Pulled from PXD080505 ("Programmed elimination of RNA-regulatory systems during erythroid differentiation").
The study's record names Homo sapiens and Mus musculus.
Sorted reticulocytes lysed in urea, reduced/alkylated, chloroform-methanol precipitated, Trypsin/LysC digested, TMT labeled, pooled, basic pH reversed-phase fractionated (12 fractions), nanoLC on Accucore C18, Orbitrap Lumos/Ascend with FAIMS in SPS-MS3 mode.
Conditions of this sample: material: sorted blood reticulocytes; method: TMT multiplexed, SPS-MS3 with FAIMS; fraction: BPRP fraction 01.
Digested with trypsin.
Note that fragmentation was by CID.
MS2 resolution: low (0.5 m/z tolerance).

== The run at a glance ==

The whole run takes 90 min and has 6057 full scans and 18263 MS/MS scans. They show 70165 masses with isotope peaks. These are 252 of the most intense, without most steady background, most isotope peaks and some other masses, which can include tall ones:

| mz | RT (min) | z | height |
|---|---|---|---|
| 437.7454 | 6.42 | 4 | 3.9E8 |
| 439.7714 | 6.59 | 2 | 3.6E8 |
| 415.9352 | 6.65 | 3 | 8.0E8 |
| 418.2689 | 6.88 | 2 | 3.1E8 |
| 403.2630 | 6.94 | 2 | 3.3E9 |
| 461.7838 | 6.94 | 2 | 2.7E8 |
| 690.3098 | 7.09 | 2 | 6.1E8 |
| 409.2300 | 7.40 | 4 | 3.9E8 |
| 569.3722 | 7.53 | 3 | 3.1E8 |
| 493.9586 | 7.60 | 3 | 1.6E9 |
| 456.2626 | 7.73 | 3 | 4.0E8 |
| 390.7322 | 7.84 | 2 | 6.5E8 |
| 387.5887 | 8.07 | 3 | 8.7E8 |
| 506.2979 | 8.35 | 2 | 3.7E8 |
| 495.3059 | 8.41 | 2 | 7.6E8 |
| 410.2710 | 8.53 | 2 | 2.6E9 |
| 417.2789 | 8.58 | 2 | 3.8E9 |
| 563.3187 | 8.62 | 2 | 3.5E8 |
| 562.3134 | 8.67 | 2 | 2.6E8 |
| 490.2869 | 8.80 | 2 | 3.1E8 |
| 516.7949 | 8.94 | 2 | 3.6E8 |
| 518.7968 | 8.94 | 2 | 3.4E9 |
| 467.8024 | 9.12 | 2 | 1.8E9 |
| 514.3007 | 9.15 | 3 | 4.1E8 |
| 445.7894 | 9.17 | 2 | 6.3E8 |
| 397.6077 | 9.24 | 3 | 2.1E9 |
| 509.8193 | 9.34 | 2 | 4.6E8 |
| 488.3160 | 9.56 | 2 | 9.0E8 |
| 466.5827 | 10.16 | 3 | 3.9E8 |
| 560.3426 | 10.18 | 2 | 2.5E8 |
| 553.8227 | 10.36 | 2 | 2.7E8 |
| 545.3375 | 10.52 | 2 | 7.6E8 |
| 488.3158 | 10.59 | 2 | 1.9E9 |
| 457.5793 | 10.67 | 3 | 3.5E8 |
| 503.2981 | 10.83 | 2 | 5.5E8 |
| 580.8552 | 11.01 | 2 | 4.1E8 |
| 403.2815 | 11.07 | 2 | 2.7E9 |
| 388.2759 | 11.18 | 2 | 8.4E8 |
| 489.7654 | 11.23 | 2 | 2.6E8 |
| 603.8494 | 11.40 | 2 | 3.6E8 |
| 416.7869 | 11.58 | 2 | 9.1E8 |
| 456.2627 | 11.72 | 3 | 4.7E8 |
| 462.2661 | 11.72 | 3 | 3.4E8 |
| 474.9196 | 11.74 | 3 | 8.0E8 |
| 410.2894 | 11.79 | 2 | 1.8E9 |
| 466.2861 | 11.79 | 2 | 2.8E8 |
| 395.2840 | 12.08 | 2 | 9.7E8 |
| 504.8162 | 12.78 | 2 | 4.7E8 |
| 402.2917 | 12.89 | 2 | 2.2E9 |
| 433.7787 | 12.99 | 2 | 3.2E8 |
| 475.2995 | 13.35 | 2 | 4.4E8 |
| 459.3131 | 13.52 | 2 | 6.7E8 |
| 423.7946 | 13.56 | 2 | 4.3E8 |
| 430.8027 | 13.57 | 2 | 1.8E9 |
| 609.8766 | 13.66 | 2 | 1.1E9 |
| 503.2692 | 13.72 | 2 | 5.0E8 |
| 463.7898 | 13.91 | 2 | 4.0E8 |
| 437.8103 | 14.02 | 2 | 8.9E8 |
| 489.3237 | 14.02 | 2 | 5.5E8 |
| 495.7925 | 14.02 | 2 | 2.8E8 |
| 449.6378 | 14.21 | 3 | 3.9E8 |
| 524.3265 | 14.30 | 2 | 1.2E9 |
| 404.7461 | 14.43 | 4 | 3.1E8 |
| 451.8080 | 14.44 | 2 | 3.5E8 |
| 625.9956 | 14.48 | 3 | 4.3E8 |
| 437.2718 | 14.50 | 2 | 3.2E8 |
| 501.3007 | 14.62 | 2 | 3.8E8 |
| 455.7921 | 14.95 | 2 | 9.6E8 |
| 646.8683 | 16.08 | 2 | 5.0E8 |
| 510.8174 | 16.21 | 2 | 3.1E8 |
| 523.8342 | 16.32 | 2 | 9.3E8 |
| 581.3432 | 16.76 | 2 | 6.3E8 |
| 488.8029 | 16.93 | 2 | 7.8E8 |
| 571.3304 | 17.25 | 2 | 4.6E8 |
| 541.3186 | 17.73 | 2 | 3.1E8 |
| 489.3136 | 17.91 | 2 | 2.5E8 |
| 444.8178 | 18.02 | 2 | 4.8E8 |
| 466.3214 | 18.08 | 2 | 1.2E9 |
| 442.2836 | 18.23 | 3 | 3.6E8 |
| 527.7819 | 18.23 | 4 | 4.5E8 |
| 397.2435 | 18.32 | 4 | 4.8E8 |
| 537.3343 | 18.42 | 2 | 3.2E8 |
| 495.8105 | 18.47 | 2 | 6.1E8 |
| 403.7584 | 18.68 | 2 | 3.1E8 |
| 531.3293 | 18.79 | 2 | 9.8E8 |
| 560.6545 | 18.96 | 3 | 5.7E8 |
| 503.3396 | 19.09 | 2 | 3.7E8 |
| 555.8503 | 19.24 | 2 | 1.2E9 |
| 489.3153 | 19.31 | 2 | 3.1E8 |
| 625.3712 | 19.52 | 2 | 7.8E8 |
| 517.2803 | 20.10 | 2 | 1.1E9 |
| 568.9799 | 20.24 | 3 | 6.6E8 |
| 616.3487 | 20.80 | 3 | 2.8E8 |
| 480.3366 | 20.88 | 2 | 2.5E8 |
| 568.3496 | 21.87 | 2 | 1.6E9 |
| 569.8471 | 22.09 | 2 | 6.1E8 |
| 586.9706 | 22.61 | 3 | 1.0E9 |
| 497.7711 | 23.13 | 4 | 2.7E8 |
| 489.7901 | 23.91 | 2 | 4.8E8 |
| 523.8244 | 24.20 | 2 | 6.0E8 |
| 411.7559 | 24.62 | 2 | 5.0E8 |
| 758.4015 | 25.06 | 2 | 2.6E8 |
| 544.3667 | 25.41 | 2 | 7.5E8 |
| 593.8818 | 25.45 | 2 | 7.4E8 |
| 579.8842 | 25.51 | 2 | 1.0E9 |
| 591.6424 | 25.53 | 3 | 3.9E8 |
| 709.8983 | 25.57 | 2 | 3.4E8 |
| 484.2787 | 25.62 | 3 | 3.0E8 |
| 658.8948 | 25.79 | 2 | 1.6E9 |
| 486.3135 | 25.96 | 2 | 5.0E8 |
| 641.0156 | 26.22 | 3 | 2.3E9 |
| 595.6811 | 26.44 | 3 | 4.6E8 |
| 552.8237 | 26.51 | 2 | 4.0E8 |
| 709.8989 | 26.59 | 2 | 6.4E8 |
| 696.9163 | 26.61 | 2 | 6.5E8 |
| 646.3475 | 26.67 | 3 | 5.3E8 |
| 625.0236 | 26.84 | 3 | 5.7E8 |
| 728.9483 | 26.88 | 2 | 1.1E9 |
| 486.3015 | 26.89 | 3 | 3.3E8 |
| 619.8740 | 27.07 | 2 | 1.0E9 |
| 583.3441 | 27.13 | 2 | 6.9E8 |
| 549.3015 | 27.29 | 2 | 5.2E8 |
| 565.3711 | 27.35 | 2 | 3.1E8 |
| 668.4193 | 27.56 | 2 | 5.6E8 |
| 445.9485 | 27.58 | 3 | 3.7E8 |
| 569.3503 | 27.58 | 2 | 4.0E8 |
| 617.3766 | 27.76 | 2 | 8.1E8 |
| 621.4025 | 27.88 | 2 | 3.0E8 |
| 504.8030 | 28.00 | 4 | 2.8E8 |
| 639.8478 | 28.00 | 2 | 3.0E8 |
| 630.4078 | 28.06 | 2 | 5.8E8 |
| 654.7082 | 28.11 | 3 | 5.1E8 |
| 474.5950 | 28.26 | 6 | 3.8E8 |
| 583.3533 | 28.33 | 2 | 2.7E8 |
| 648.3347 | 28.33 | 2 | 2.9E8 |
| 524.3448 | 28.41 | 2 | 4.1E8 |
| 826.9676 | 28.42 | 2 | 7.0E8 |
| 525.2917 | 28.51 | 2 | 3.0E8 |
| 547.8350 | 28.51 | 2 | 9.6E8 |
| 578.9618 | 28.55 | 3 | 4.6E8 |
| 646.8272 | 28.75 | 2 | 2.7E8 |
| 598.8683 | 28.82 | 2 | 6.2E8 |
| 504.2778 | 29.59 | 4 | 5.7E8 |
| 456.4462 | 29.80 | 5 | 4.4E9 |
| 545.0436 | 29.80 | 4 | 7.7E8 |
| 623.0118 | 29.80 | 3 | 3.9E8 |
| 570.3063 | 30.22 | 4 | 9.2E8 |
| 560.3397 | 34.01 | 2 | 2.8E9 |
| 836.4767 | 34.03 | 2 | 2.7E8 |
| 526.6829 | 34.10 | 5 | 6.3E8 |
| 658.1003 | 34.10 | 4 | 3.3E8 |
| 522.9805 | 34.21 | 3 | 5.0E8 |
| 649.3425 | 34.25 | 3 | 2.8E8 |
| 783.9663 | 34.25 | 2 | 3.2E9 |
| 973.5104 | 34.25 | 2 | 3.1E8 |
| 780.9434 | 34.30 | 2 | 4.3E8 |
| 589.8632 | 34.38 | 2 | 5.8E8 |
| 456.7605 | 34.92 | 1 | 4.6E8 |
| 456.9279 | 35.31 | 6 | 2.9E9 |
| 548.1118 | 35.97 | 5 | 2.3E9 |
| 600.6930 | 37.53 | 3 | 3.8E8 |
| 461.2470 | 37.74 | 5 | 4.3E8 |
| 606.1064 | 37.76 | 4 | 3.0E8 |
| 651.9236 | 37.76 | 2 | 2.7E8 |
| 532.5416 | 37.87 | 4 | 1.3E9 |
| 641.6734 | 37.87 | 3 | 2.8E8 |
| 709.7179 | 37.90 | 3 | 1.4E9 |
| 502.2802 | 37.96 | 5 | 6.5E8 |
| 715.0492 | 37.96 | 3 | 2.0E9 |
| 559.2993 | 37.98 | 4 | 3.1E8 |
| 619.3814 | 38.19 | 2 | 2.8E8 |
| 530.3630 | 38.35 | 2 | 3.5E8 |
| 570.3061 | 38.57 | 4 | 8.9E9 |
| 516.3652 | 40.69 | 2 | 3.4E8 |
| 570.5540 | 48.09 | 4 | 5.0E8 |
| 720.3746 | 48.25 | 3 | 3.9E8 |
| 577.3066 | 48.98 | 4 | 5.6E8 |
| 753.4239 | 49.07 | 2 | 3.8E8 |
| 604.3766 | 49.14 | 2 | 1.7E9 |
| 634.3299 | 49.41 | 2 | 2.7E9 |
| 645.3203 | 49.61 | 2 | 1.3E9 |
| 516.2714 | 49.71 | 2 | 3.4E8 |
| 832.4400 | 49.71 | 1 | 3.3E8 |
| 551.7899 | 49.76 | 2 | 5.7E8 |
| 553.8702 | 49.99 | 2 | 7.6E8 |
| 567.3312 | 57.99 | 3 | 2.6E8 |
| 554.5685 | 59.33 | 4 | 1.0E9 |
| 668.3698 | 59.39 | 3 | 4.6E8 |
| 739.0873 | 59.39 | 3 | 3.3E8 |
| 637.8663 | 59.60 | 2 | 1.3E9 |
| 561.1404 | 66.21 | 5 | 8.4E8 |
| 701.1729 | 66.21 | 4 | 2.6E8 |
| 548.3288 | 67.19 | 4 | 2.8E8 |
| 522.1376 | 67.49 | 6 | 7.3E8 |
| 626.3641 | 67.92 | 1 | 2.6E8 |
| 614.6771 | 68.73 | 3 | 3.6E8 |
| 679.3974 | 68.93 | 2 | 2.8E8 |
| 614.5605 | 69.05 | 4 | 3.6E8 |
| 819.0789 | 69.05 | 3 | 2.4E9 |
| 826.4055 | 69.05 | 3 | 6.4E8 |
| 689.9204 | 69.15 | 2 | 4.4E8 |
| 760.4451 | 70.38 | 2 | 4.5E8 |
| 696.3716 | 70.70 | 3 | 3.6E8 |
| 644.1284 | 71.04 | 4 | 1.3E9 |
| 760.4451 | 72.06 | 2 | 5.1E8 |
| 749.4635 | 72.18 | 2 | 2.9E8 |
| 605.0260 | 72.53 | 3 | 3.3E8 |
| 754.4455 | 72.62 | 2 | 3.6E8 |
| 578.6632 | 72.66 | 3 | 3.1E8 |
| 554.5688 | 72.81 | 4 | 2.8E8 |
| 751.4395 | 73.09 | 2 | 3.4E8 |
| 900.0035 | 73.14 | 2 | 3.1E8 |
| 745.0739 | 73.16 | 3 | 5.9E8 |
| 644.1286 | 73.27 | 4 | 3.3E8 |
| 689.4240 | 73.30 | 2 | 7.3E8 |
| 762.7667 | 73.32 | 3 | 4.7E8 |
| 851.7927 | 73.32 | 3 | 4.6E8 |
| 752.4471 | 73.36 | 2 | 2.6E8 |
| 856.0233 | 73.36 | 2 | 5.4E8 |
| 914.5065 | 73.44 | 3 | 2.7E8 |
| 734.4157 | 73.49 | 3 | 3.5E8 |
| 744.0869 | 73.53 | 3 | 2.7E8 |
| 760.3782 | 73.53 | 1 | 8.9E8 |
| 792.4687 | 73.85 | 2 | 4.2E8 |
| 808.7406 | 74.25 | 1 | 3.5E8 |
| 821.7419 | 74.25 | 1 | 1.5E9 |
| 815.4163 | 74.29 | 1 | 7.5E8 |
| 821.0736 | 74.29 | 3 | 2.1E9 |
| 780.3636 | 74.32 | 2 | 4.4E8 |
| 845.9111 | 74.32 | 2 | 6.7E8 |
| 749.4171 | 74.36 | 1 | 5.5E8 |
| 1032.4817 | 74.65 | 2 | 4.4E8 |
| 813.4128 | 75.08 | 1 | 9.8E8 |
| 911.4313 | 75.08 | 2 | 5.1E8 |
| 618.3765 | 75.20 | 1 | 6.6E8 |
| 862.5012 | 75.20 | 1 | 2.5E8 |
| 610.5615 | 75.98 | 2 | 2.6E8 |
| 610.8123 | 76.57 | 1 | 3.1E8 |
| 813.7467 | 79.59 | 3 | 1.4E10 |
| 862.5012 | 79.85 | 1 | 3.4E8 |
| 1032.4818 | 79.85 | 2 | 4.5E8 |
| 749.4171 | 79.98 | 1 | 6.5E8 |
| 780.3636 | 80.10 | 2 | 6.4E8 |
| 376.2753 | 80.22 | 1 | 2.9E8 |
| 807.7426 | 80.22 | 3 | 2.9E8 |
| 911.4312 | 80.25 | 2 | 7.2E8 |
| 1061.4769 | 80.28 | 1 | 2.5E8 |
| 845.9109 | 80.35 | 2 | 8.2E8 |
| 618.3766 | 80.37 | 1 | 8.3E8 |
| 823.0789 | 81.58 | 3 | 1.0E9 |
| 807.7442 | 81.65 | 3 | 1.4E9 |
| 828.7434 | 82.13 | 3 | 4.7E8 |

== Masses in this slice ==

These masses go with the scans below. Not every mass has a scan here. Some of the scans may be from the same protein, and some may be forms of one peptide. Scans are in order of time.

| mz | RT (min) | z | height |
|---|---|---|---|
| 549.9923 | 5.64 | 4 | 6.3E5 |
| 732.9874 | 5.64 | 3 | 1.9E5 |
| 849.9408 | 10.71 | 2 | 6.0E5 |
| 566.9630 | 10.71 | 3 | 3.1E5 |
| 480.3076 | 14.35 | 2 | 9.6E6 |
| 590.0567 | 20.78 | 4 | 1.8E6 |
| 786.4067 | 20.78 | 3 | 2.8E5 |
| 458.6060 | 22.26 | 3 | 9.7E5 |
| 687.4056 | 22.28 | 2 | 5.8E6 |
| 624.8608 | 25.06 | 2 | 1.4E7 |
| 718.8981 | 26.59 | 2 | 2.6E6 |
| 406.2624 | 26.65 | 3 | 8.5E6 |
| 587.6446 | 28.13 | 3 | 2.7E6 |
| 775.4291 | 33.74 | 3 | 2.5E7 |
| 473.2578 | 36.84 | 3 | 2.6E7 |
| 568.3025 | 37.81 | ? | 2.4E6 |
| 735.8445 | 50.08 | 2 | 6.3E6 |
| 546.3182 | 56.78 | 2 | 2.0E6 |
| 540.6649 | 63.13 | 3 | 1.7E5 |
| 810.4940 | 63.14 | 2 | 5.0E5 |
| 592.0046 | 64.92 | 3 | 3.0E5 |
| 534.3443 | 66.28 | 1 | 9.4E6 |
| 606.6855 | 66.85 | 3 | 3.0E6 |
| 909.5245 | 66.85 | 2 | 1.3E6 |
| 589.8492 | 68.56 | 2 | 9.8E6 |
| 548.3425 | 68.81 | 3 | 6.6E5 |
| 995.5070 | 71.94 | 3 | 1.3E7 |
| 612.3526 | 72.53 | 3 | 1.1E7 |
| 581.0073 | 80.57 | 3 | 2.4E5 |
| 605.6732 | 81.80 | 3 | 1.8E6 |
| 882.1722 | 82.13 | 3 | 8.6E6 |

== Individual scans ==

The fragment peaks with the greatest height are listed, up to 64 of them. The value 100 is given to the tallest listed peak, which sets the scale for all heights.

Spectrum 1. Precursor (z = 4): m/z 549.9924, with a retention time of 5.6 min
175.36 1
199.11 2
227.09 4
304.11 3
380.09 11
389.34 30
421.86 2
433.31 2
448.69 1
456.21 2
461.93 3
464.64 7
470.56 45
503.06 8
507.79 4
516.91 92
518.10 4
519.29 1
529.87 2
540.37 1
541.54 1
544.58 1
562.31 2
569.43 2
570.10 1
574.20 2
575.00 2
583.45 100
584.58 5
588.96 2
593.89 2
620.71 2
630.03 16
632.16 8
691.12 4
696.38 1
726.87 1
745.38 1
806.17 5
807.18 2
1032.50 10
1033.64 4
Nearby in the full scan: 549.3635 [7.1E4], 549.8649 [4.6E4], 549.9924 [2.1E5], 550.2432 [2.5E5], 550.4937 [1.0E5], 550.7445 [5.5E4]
First choice: [TMT6plex]-DREDGHPEPEDEEEER
Confidence: 99%
Fragment ions:
* 304.11 = y(2)
* 389.34 = b(8)+++
* 433.31 = y(3)
* 470.56 = b(6)++
* 507.79 = y(8)-H2O++
* 516.91 = y(8)++
* 562.31 = y(4)
* 583.45 = b(8)++
* 588.96 = b(13)+++
* 630.03 = y(10)++ or b(3)
* 691.12 = y(5)
* 806.17 = y(6)
* 807.18 = y(6) isotope
* 1032.50 = y(8)
* 1033.64 = y(8) isotope

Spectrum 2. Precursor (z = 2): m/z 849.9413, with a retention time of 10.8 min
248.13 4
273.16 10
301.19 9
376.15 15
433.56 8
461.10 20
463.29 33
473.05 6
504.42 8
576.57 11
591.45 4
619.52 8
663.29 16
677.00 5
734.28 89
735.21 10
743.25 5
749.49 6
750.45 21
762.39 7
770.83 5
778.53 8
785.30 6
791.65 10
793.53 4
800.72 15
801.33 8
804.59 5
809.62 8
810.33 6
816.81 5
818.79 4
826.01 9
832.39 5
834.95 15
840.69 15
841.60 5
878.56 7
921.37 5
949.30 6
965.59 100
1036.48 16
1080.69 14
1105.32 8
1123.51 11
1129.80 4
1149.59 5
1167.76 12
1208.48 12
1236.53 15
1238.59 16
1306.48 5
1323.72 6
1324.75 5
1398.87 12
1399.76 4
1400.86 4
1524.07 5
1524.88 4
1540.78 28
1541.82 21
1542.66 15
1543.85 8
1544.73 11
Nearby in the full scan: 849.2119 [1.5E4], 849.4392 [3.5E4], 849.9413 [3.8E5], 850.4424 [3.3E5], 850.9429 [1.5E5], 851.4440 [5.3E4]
First choice: [TMT6plex]-AC[Carbamidomethyl]ASDSQSSISK[TMT6plex]
Confidence: 99%
Fragment ions:
* 273.16 = a(1)
* 301.19 = b(1)
* 376.15 = y(1)
* 461.10 = b(2)
* 463.29 = y(2)
* 504.42 = a(3)
* 576.57 = y(3)
* 591.45 = a(4)
* 663.29 = y(4)
* 734.28 = b(5)
* 735.21 = b(5) isotope
* 750.45 = y(5)
* 840.69 = p-H2O++
* 878.56 = y(6)
* 921.37 = a(7)
* 949.30 = b(7)
* 965.59 = y(7)
* 1036.48 = b(8)
* 1080.69 = y(8)
* 1105.32 = b(9)-H2O
* 1123.51 = b(9)
* 1149.59 = y(9)-H2O
* 1167.76 = y(9)
* 1208.48 = a(10)
* 1236.53 = b(10)
* 1238.59 = y(10)
* 1306.48 = b(11)-NH3
* 1323.72 = b(11)
* 1324.75 = b(11) isotope
* 1398.87 = y(11)
* 1399.76 = y(11) isotope

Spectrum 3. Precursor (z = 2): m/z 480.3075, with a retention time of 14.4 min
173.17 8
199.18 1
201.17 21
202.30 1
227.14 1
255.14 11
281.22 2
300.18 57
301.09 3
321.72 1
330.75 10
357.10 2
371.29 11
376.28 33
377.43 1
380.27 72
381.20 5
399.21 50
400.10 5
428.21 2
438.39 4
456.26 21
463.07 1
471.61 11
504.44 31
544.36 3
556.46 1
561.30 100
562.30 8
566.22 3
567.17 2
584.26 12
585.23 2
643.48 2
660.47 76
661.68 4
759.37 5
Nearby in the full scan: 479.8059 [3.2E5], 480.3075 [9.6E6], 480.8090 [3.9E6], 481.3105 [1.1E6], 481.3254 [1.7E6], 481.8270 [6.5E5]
First choice: SLVVGQK[TMT6plex]
Confidence: 99%
Fragment ions:
* 173.17 = a(2)
* 201.17 = b(2)
* 300.18 = b(3)
* 330.75 = y(4)++
* 371.29 = a(4)
* 376.28 = y(1)
* 377.43 = y(1) isotope
* 380.27 = y(5)++
* 399.21 = b(4)
* 400.10 = b(4) isotope
* 438.39 = b(5)-H2O
* 456.26 = b(5)
* 471.61 = p-H2O++
* 504.44 = y(2)
* 544.36 = y(3)-NH3
* 561.30 = y(3)
* 562.30 = y(3) isotope
* 566.22 = b(6)-H2O
* 584.26 = b(6)
* 585.23 = b(6) isotope
* 660.47 = y(4)
* 759.37 = y(5)

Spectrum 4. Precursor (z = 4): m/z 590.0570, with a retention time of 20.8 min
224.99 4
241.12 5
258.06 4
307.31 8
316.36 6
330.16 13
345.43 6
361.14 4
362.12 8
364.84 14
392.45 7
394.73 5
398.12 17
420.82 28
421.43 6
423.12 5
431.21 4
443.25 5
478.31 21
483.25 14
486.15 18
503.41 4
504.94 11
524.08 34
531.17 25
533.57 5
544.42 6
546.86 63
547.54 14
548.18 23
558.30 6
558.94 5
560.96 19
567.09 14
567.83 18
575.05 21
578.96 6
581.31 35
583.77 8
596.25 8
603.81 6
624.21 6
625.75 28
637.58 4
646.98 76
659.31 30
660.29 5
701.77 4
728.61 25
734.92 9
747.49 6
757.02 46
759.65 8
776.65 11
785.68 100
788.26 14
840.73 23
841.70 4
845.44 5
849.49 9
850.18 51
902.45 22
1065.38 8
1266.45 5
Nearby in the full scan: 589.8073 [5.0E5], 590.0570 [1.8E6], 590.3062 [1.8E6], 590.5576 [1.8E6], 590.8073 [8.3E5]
First choice: [TMT6plex]-DWQEGGYTVHDK[TMT6plex]PNPR
Confidence: 99%
Fragment ions:
* 330.16 = b(3)++
* 398.12 = y(8)+++
* 420.82 = y(5)++
* 478.31 = y(6)++
* 483.25 = y(4)
* 486.15 = y(10)+++
* 503.41 = a(2)
* 504.94 = y(11)+++
* 524.08 = y(12)+++
* 531.17 = b(2)
* 546.86 = y(7)++
* 567.09 = y(13)+++
* 583.77 = b(8)++
* 596.25 = y(8)++
* 625.75 = b(12)+++
* 646.98 = y(9)++
* 659.31 = b(3)
* 660.29 = b(3) isotope
* 701.77 = b(10)++
* 728.61 = y(10)++ or b(15)+++
* 757.02 = y(11)++
* 759.65 = b(11)++
* 776.65 = y(12)-H2O++
* 785.68 = y(12)++
* 788.26 = b(4)
* 840.73 = y(5) or y(13)-H2O++
* 845.44 = b(5)
* 850.18 = y(13)++
* 902.45 = b(6)
* 1065.38 = b(7)

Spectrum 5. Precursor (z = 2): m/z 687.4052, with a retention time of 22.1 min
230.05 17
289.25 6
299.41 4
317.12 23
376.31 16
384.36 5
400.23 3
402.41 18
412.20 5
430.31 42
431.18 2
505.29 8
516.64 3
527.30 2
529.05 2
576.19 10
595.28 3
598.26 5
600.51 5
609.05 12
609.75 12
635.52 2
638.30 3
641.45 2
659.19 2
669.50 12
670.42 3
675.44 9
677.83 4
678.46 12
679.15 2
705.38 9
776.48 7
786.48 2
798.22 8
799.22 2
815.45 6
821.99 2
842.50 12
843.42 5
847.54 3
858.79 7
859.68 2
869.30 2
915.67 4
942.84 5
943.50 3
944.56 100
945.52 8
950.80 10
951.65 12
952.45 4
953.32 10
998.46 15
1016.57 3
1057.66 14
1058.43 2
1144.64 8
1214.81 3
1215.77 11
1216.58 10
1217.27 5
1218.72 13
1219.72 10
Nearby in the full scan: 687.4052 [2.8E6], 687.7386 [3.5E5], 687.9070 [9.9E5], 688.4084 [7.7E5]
First choice: [TMT6plex]-SLPAAEAEK[TMT6plex]
Confidence: 99%
Fragment ions:
* 289.25 = a(1)
* 317.12 = b(1)
* 376.31 = y(1)
* 402.41 = a(2)
* 412.20 = b(2)-H2O
* 430.31 = b(2)
* 431.18 = b(2) isotope
* 505.29 = y(2)
* 527.30 = b(3)
* 576.19 = y(3)
* 598.26 = b(4)
* 641.45 = a(5)
* 669.50 = b(5)
* 670.42 = b(5) isotope
* 678.46 = p-H2O++
* 705.38 = y(4)
* 776.48 = y(5)
* 798.22 = b(6)
* 799.22 = b(6) isotope
* 847.54 = y(6)
* 869.30 = b(7)
* 944.56 = y(7)
* 945.52 = y(7) isotope
* 998.46 = b(8)
* 1057.66 = y(8)

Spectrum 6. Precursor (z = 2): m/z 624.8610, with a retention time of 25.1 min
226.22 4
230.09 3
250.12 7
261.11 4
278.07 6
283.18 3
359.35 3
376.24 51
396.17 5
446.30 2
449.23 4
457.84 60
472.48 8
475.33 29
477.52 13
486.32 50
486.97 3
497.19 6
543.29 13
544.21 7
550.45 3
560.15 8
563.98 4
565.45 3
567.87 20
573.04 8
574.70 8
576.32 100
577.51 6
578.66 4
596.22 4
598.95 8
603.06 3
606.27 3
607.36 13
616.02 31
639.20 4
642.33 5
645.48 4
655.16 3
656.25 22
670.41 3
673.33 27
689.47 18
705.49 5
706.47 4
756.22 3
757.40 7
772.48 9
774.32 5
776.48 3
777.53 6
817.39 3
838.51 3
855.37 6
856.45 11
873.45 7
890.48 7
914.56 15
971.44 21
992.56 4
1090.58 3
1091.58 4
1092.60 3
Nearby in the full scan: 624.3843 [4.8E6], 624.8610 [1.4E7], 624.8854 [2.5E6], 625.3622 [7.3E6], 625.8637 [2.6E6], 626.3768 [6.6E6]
First choice: NYGPQITVK[TMT6plex]
Confidence: 99%
Fragment ions:
* 250.12 = a(2)
* 261.11 = b(2)-NH3
* 278.07 = b(2)
* 376.24 = y(1)
* 457.84 = y(6)++
* 475.33 = y(2)
* 477.52 = y(7)-H2O++
* 486.32 = y(7)++
* 543.29 = b(5)-NH3
* 560.15 = b(5)
* 567.87 = y(8)++
* 576.32 = y(3)
* 577.51 = y(3) isotope
* 616.02 = p-H2O++
* 656.25 = b(6)-NH3
* 673.33 = b(6)
* 689.47 = y(4)
* 757.40 = b(7)-NH3
* 774.32 = b(7)
* 855.37 = b(8)-H2O
* 856.45 = b(8)-NH3
* 873.45 = b(8)
* 914.56 = y(6)
* 971.44 = y(7)

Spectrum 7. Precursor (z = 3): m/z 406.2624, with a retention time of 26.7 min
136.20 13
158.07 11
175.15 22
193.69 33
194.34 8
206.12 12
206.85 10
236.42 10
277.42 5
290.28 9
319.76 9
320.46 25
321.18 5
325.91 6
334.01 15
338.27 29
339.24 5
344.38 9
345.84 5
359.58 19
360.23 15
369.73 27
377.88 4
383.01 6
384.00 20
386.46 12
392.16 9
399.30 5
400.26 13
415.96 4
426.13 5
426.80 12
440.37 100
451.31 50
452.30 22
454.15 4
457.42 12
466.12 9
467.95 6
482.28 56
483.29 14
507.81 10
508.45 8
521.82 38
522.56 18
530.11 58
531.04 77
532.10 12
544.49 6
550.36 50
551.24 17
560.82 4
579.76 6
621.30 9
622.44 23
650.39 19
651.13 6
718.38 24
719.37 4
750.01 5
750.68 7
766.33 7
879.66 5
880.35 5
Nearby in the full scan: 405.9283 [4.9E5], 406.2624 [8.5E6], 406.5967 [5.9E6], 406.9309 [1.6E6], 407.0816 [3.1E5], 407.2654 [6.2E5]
First choice: [TMT6plex]-RIPAVIYR
Confidence: 99%
Fragment ions:
* 136.20 = imm(Y)
* 158.07 = y(1)-NH3
* 175.15 = y(1)
* 193.69 = b(1)++
* 321.18 = y(2)-NH3
* 338.27 = y(2)
* 384.00 = b(5)++
* 400.26 = p-H2O+++
* 440.37 = b(6)++
* 451.31 = y(3)
* 521.82 = b(7)++
* 550.36 = y(4)
* 551.24 = y(4) isotope
* 621.30 = y(5)
* 718.38 = y(6)
* 719.37 = y(6) isotope
* 879.66 = b(6)

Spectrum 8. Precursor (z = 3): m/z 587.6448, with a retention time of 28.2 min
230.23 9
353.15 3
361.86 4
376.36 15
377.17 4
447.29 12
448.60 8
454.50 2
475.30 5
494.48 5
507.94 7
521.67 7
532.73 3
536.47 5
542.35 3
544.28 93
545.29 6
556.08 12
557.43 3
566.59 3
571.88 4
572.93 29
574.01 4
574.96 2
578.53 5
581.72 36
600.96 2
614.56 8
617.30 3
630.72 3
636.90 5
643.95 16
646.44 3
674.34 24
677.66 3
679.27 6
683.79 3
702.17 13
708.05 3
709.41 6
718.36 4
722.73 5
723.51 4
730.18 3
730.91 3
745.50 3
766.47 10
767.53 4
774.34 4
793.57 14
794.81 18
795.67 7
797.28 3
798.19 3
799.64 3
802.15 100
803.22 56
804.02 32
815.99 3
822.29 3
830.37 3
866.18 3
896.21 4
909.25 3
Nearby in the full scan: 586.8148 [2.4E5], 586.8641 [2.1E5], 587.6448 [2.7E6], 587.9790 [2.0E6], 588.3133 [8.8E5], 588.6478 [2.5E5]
First choice: no reliable match

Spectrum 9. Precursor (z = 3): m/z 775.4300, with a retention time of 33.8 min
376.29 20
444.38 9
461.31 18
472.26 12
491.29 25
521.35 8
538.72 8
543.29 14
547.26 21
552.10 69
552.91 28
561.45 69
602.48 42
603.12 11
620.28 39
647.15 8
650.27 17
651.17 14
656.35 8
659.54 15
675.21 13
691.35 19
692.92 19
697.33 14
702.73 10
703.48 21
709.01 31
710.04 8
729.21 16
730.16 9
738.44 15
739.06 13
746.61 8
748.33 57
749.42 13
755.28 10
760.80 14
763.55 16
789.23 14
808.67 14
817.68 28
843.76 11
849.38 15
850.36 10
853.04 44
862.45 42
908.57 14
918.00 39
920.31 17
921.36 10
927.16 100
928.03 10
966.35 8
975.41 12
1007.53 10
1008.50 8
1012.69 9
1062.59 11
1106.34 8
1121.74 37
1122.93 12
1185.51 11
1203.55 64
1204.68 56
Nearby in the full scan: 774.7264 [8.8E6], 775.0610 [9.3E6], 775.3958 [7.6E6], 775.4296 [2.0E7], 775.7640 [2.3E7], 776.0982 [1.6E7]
First choice: SLTGIEYK[TMT6plex]PVSATGAEDK[TMT6plex]
Confidence: 99%
Fragment ions:
* 376.29 = y(1)
* 472.26 = b(5)
* 491.29 = y(2)
* 521.35 = y(11)+++
* 561.45 = b(8)++
* 602.48 = y(10)++
* 620.28 = y(3)
* 656.35 = y(14)+++
* 659.54 = b(10)++
* 691.35 = y(4)
* 709.01 = y(16)+++
* 738.44 = b(12)++
* 748.33 = y(5)
* 749.42 = y(5) isotope
* 789.23 = b(13)++
* 817.68 = b(14)++
* 849.38 = y(6)
* 850.36 = y(6) isotope
* 853.04 = b(15)++
* 862.45 = y(12)++
* 908.57 = b(16)-H2O++
* 920.31 = y(7)
* 921.36 = y(7) isotope
* 927.16 = y(13)++
* 1007.53 = y(8)
* 1008.50 = y(8) isotope
* 1062.59 = y(16)++
* 1121.74 = b(8)
* 1122.93 = b(8) isotope
* 1203.55 = y(10)
* 1204.68 = y(10) isotope

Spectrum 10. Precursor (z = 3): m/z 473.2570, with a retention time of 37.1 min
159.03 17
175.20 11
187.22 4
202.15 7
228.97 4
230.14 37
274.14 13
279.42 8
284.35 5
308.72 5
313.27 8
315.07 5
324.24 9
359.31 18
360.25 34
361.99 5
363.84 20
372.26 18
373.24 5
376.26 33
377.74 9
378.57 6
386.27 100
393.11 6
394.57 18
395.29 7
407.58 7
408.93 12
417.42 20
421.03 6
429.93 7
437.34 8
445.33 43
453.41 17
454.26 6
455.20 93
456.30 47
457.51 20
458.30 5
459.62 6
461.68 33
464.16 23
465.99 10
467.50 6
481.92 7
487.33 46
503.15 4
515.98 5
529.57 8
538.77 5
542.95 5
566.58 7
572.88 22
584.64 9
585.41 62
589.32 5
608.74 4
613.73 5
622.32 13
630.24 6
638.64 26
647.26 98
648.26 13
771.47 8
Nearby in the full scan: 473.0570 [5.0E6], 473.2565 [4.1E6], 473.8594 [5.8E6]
First choice: [TMT6plex]-LNQWC[Carbamidomethyl]NVVR
Confidence: 99%
Fragment ions:
* 159.03 = imm(W)
* 175.20 = y(1)
* 274.14 = y(2)
* 324.24 = y(5)++
* 386.27 = b(4)++
* 417.42 = y(6)++
* 487.33 = y(4)
* 572.88 = b(7)++
* 585.41 = b(3)
* 622.32 = b(8)++
* 647.26 = y(5)
* 648.26 = y(5) isotope
* 771.47 = b(4)

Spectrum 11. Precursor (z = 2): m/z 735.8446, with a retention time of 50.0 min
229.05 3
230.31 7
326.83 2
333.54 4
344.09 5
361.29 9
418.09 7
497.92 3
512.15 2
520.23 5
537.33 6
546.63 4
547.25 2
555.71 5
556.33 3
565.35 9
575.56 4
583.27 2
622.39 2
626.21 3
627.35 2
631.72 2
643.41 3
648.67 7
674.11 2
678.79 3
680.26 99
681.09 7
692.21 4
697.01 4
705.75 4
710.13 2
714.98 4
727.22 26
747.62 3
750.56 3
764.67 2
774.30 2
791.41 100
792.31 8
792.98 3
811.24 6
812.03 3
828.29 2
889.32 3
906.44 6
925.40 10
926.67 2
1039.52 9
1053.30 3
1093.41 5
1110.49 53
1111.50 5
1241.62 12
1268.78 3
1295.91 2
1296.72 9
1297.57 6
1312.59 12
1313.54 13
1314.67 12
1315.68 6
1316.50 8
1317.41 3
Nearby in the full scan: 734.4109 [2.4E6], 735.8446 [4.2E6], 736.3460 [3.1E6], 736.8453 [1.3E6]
First choice: [TMT6plex]-MGFDMNNAWR
Confidence: 99%
Fragment ions:
* 361.29 = y(2) or b(1)
* 537.33 = a(3)
* 565.35 = b(3)
* 643.41 = y(5)-NH3
* 680.26 = b(4)
* 681.09 = b(4) isotope
* 727.22 = p-H2O++
* 774.30 = y(6)-NH3
* 791.41 = y(6)
* 792.31 = y(6) isotope
* 889.32 = y(7)-NH3
* 906.44 = y(7)
* 925.40 = b(6)
* 1039.52 = b(7)
* 1110.49 = y(9)
* 1111.50 = y(9) isotope
* 1296.72 = b(9)
* 1297.57 = b(9) isotope

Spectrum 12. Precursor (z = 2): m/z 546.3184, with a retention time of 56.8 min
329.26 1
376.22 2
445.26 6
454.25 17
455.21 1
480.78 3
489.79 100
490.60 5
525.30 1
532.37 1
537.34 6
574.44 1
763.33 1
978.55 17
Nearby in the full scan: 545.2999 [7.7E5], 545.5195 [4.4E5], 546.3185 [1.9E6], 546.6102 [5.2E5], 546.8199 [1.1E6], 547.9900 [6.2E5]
First choice: [Acetyl]-AFNDLLK[TMT6plex]
Confidence: 80%
Fragment ions:
* 376.22 = y(1)
* 480.78 = y(6)-H2O++
* 489.79 = y(6)++
* 537.34 = p-H2O++
* 978.55 = y(6)

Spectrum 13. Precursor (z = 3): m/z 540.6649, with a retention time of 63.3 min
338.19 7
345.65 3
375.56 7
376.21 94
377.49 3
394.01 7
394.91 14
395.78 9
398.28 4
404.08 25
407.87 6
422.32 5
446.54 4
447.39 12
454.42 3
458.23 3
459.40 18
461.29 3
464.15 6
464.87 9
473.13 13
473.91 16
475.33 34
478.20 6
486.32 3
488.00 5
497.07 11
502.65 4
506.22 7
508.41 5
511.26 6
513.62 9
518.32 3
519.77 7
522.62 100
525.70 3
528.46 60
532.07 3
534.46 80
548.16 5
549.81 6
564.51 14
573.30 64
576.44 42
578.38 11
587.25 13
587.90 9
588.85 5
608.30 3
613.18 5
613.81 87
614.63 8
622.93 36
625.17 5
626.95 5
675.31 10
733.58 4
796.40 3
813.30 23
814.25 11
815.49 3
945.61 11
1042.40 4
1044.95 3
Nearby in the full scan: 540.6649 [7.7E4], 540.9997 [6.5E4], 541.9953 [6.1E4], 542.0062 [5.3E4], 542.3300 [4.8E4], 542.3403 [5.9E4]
First choice: [TMT6plex]-LIAEGTMVTVK[TMT6plex]
Confidence: 99%
Fragment ions:
* 376.21 = y(1)
* 394.91 = y(5)-H2O++
* 404.08 = y(5)++
* 407.87 = b(6)++
* 454.42 = y(6)++
* 458.23 = y(2)-NH3
* 473.13 = b(7)++
* 475.33 = y(2)
* 522.62 = b(8)++
* 564.51 = b(9)-H2O++
* 573.30 = b(9)++
* 576.44 = y(3)
* 613.81 = b(10)-H2O++
* 622.93 = b(10)++
* 675.31 = y(4)
* 945.61 = b(7)

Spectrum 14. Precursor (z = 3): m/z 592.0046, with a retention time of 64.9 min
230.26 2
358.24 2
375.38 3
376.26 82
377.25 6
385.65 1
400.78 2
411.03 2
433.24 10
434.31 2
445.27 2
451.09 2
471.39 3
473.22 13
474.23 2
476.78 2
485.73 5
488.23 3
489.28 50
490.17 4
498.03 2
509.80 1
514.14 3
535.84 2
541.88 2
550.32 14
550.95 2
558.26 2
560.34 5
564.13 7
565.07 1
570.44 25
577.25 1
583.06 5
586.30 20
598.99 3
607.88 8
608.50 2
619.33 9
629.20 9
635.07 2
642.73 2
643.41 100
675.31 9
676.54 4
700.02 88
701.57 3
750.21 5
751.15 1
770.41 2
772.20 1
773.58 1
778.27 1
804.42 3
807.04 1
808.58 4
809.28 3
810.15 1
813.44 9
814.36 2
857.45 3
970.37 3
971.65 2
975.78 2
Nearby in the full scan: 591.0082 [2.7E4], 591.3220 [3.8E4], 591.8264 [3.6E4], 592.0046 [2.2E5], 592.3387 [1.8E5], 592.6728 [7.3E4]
First choice: [TMT6plex]-QDIPSSLEDALK[TMT6plex]
Confidence: 99%
Fragment ions:
* 376.26 = y(1)
* 377.25 = y(1) isotope
* 471.39 = y(2)-H2O
* 473.22 = b(2)
* 474.23 = b(2) isotope
* 476.78 = b(7)-H2O++
* 485.73 = b(7)++
* 489.28 = y(2)
* 490.17 = y(2) isotope
* 550.32 = b(8)++
* 558.26 = a(3)
* 560.34 = y(3)
* 586.30 = b(3)
* 607.88 = b(9)++
* 643.41 = b(10)++
* 675.31 = y(4)
* 700.02 = b(11)++
* 804.42 = y(5)
* 857.45 = b(6)
* 970.37 = b(7)

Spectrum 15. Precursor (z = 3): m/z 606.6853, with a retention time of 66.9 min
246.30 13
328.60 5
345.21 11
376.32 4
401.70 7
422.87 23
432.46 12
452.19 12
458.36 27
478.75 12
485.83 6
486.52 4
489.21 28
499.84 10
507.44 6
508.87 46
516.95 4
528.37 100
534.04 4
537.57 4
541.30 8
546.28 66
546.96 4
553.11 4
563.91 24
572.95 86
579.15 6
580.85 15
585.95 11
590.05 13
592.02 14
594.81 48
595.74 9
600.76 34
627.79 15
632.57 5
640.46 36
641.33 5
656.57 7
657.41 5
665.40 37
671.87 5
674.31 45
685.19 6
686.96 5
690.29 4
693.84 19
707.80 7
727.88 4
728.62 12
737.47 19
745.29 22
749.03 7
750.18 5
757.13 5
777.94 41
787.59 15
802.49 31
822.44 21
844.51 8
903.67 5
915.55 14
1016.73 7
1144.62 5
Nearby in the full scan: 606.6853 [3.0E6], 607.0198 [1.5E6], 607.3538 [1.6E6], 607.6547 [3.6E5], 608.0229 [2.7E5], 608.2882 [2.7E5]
First choice: [TMT6plex]-LVVVFGATGAQGGSVAR
Confidence: 99%
Fragment ions:
* 246.30 = y(2)
* 345.21 = y(3)
* 401.70 = y(9)++
* 422.87 = b(6)++
* 452.19 = y(10)++
* 458.36 = b(7)++
* 478.75 = y(11)-H2O++
* 489.21 = y(5)
* 499.84 = b(8)-H2O++
* 508.87 = b(8)++
* 528.37 = b(9)-H2O++
* 541.30 = b(3)
* 546.28 = y(6)
* 563.91 = b(10)-H2O++
* 572.95 = b(10)++
* 580.85 = y(13)-H2O++
* 590.05 = y(13)++
* 600.76 = p-H2O+++
* 627.79 = b(11)-H2O++
* 640.46 = b(4)
* 641.33 = b(4) isotope
* 665.40 = b(12)++
* 674.31 = y(7)
* 693.84 = b(13)++
* 728.62 = b(14)-H2O++
* 737.47 = b(14)++
* 745.29 = y(8)
* 777.94 = b(15)-H2O++
* 787.59 = b(5)
* 802.49 = y(9)
* 822.44 = b(16)++
* 844.51 = b(6)
* 915.55 = b(7)
* 1016.73 = b(8)
* 1144.62 = b(10)

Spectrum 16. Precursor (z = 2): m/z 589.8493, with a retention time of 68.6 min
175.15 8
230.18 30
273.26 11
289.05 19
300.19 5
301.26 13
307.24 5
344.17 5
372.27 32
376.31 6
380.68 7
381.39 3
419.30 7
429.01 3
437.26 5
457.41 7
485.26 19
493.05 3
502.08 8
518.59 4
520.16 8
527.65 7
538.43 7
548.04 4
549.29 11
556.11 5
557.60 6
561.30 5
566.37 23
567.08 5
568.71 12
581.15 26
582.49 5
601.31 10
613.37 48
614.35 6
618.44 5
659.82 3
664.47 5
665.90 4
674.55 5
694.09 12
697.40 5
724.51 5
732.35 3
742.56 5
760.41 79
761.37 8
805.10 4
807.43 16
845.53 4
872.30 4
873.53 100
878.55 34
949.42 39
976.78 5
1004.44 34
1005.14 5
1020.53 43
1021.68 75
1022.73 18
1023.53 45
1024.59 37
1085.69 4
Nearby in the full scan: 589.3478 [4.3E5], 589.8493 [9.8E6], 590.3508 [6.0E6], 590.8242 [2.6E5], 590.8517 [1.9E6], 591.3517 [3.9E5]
First choice: [TMT6plex]-AALQFLMR
Confidence: 99%
Fragment ions:
* 175.15 = y(1)
* 273.26 = a(1)
* 289.05 = y(2)-NH3
* 301.26 = b(1)
* 344.17 = a(2)
* 372.27 = b(2)
* 419.30 = y(3)
* 457.41 = a(3)
* 485.26 = b(3)
* 549.29 = y(4)-NH3
* 566.37 = y(4)
* 581.15 = p-H2O++
* 613.37 = b(4)
* 614.35 = b(4) isotope
* 694.09 = y(5)
* 742.56 = b(5)-H2O
* 760.41 = b(5)
* 761.37 = b(5) isotope
* 807.43 = y(6)
* 845.53 = a(6)
* 873.53 = b(6)
* 878.55 = y(7)
* 1004.44 = b(7)

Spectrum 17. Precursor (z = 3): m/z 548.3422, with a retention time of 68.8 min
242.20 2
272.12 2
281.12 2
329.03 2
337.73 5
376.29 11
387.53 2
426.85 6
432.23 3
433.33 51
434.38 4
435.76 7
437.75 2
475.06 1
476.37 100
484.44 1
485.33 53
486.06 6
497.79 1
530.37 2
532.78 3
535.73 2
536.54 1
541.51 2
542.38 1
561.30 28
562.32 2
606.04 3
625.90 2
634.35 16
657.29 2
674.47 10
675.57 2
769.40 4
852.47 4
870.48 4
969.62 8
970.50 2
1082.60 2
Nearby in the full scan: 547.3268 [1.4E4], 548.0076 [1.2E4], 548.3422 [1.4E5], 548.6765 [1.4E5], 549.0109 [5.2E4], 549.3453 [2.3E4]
First choice: [TMT6plex]-EPTLVTVLQGK[TMT6plex]
Confidence: 99%
Fragment ions:
* 281.12 = y(3)++
* 337.73 = y(4)++
* 376.29 = y(1)
* 426.85 = b(6)-H2O++
* 433.33 = y(2)
* 434.38 = y(2) isotope
* 435.76 = b(6)++
* 476.37 = b(7)-H2O++
* 485.33 = b(7)++
* 532.78 = b(8)-H2O++
* 561.30 = y(3)
* 562.32 = y(3) isotope
* 606.04 = b(9)++
* 634.35 = b(10)++
* 674.47 = y(4)
* 675.57 = y(4) isotope
* 769.40 = b(5)
* 852.47 = b(6)-H2O
* 870.48 = b(6)
* 969.62 = b(7)
* 970.50 = b(7) isotope

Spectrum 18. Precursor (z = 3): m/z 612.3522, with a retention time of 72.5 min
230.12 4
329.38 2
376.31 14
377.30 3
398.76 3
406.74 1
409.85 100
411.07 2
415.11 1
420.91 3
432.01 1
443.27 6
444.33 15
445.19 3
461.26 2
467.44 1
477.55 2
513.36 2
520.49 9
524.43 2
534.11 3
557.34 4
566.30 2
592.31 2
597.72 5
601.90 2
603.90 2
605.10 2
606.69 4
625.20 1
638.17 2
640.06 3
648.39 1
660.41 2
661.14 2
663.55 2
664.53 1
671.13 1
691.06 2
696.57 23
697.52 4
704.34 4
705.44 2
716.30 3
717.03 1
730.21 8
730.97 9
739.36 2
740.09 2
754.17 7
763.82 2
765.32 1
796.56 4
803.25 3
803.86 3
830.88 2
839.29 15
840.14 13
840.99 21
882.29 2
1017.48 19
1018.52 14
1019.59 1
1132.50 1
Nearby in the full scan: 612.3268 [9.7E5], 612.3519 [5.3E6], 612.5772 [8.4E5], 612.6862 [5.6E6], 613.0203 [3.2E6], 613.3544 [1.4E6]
First choice: [TMT6plex]-VDLFPTDIGLHK[TMT6plex] and a sodium ion in place of a proton (+21.982 Da), position not fixed by the fragments
Confidence: 90%
Fragment ions:
* 376.31 = y(1)
* 377.30 = y(1) isotope
* 398.76 = y(5)++
* 444.33 = b(2)
* 445.19 = b(2) isotope
* 520.49 = b(7)++
* 557.34 = b(3)
* 566.30 = y(8)++
* 640.06 = y(9)++
* 696.57 = y(10)++
* 704.34 = b(4)
* 705.44 = b(4) isotope
* 730.21 = b(11)++
* 754.17 = y(11)++
* 796.56 = y(5)

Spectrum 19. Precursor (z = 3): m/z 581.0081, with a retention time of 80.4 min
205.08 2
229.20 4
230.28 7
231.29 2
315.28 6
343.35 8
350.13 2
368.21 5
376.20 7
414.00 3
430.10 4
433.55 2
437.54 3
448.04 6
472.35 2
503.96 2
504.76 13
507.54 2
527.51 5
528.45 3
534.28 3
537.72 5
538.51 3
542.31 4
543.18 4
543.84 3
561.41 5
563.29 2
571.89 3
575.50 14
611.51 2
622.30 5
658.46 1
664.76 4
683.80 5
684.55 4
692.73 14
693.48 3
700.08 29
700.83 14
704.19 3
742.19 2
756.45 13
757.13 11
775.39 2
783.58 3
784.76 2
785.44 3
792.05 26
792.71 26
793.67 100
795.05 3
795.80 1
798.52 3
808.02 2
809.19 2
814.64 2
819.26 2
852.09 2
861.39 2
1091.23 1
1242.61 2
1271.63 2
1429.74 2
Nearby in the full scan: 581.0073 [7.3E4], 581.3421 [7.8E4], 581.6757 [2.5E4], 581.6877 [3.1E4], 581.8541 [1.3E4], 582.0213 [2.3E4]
First choice: [TMT6plex]-IALMPLFQAEK[TMT6plex] + a sodium ion in place of a proton (+21.982 Da) (site open)
Confidence: 90%
Fragment ions:
* 315.28 = a(1)
* 343.35 = b(1)
* 376.20 = y(1)
* 437.54 = y(5)++
* 542.31 = y(7)++
* 575.50 = p-H2O+++
* 664.76 = y(9)++
* 700.08 = y(10)++

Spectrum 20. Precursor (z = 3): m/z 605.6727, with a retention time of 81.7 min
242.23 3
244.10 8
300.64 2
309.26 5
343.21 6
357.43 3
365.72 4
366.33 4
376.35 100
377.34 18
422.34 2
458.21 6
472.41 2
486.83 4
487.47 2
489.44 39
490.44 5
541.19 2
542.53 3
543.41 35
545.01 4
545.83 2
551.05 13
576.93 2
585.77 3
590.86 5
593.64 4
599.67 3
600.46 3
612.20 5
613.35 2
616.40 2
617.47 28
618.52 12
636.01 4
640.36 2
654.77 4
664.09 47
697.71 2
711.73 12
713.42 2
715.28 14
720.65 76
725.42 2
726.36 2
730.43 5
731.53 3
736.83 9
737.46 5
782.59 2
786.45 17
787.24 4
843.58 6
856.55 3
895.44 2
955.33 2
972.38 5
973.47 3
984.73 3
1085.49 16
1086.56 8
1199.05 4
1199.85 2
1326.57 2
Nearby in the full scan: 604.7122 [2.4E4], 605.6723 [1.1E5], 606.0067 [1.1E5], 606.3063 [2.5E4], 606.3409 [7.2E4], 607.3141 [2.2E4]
First choice: DQVDSAVQELLQLK[TMT6plex]
Confidence: 99%
Fragment ions:
* 244.10 = b(2)
* 343.21 = b(3)
* 365.72 = y(4)++
* 376.35 = y(1)
* 377.34 = y(1) isotope
* 458.21 = b(4)
* 472.41 = y(2)-NH3
* 489.44 = y(2)
* 490.44 = y(2) isotope
* 543.41 = b(10)++
* 551.05 = y(7)++
* 617.47 = y(3)
* 618.52 = y(3) isotope
* 636.01 = y(9)++
* 664.09 = b(12)++
* 715.28 = b(7)
* 720.65 = b(13)++
* 730.43 = y(4)
* 736.83 = y(11)++
* 786.45 = y(12)++
* 972.38 = b(9)
* 973.47 = b(9) isotope
* 1085.49 = b(10)
* 1086.56 = b(10) isotope
* 1326.57 = b(12)

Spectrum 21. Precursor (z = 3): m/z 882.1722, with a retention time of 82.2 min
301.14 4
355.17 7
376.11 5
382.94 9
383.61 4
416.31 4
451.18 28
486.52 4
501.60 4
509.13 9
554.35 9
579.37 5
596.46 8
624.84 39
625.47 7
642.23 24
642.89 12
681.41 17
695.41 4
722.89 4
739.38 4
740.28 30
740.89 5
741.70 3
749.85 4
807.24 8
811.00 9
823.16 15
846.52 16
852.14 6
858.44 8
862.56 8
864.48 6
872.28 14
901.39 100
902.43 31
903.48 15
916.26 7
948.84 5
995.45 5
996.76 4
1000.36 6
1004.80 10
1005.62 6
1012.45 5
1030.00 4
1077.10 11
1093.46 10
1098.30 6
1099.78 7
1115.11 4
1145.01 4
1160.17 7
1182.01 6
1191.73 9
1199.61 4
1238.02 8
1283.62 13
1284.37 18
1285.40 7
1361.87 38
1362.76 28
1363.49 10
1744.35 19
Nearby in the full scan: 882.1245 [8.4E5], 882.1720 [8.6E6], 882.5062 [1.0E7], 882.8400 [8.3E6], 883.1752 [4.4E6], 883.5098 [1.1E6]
First choice: [TMT6plex]-APGVSVPLQLGLPDAVPPQYGALR
Confidence: 90%
Fragment ions:
* 301.14 = b(1)
* 416.31 = y(4)
* 451.18 = y(8)++
* 554.35 = b(4)
* 579.37 = y(5)
* 596.46 = b(10)++
* 624.84 = b(11)++
* 642.23 = y(12)++
* 681.41 = b(12)++
* 740.28 = b(6)
* 823.16 = b(15)++
* 872.28 = b(16)++
* 901.39 = y(8)
* 902.43 = y(8) isotope
* 1000.36 = y(9)
* 1191.73 = b(10)
* 1283.62 = y(12)
* 1361.87 = b(12)
* 1362.76 = b(12) isotope

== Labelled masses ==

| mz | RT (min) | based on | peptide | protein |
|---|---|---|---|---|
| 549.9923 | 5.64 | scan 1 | [TMT6plex]-DREDGHPEPEDEEEER | Herc1 |
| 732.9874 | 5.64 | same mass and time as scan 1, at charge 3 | [TMT6plex]-DREDGHPEPEDEEEER | Herc1 |
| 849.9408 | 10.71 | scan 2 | [TMT6plex]-AC[Carbamidomethyl]ASDSQSSISK[TMT6plex] | Mtmr3 |
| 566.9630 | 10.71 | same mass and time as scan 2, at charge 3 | [TMT6plex]-AC[Carbamidomethyl]ASDSQSSISK[TMT6plex] | Mtmr3 |
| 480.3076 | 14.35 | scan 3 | SLVVGQK[TMT6plex] | Tgm2 |
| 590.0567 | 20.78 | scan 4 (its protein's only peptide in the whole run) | [TMT6plex]-DWQEGGYTVHDK[TMT6plex]PNPR | Acsl4 (rests on one peptide) |
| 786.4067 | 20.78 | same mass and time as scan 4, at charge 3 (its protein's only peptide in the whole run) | [TMT6plex]-DWQEGGYTVHDK[TMT6plex]PNPR | Acsl4 (rests on one peptide) |
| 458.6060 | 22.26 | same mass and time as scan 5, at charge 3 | [TMT6plex]-SLPAAEAEK[TMT6plex] | Kntc1 |
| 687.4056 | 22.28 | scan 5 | [TMT6plex]-SLPAAEAEK[TMT6plex] | Kntc1 |
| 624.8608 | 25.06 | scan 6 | NYGPQITVK[TMT6plex] | Herc1 |
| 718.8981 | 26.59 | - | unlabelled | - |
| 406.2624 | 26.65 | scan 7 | [TMT6plex]-RIPAVIYR | Mtmr3 |
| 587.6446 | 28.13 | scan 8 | unlabelled | - |
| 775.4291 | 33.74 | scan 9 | SLTGIEYK[TMT6plex]PVSATGAEDK[TMT6plex] | Eprs1 |
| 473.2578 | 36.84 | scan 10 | [TMT6plex]-LNQWC[Carbamidomethyl]NVVR | Eprs1 |
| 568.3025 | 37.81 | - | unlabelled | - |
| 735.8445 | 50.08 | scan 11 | [TMT6plex]-MGFDMNNAWR | Mtmr3 |
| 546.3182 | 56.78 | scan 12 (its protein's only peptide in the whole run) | [Acetyl]-AFNDLLK[TMT6plex] (uncertain) | Slc22a6, if the peptide is right (rests on one peptide) |
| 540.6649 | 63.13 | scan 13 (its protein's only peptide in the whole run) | [TMT6plex]-LIAEGTMVTVK[TMT6plex] | Helz2 (rests on one peptide) |
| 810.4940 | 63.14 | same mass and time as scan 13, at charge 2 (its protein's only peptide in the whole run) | [TMT6plex]-LIAEGTMVTVK[TMT6plex] | Helz2 (rests on one peptide) |
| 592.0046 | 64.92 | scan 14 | [TMT6plex]-QDIPSSLEDALK[TMT6plex] | Kntc1 |
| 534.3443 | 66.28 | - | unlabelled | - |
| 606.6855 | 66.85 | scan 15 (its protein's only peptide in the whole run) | [TMT6plex]-LVVVFGATGAQGGSVAR | Nmral1 (rests on one peptide) |
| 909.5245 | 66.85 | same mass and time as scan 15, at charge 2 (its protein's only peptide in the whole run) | [TMT6plex]-LVVVFGATGAQGGSVAR | Nmral1 (rests on one peptide) |
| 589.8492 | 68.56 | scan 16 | [TMT6plex]-AALQFLMR | Herc1 |
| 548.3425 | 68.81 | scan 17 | [TMT6plex]-EPTLVTVLQGK[TMT6plex] | Herc1 |
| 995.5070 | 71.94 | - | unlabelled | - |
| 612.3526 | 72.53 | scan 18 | [TMT6plex]-VDLFPTDIGLHK[TMT6plex] and a sodium ion in place of a proton (+21.982 Da), position not fixed by the fragments | Tgm2 |
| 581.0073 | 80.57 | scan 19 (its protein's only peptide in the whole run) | [TMT6plex]-IALMPLFQAEK[TMT6plex], carrying a sodium ion in place of a proton (+21.982 Da) at an undetermined site | Ndufa13 (rests on one peptide) |
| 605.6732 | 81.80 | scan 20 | DQVDSAVQELLQLK[TMT6plex] | Eprs1 |
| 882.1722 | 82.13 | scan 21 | [TMT6plex]-APGVSVPLQLGLPDAVPPQYGALR | Herc1 |

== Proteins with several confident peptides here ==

- Scans 1, 6, 16, 17 and 21: 5 peptides of HECT-type E3 ubiquitin transferase (Herc1, E9PZP8). These scans cover residues 1360-1375, 2559-2566, 4331-4341, 4365-4388 and 4467-4475 of its 4859 residues.
- Scans 2, 7 and 11: 3 peptides of Phosphatidylinositol-3,5-bisphosphate 3-phosphatase MTMR3 (Mtmr3, Q8K296). These scans cover residues 168-177, 217-224 and 260-271 of its 1196 residues.
- Scans 3 and 18: 2 peptides of Protein-glutamine gamma-glutamyltransferase 2 (Tgm2, P21981). These scans cover residues 419-425 and 651-662 of its 686 residues.
- Scans 5 and 14: 2 peptides of Kinetochore-associated protein 1 (Kntc1, Q8C3Y4). These scans cover residues 871-882 and 917-925 of its 2207 residues.
- Scans 9, 10 and 20: 3 peptides of Bifunctional glutamate/proline--tRNA ligase (Eprs1, Q8CGC7). These scans cover residues 926-939, 944-961 and 1144-1152 of its 1512 residues.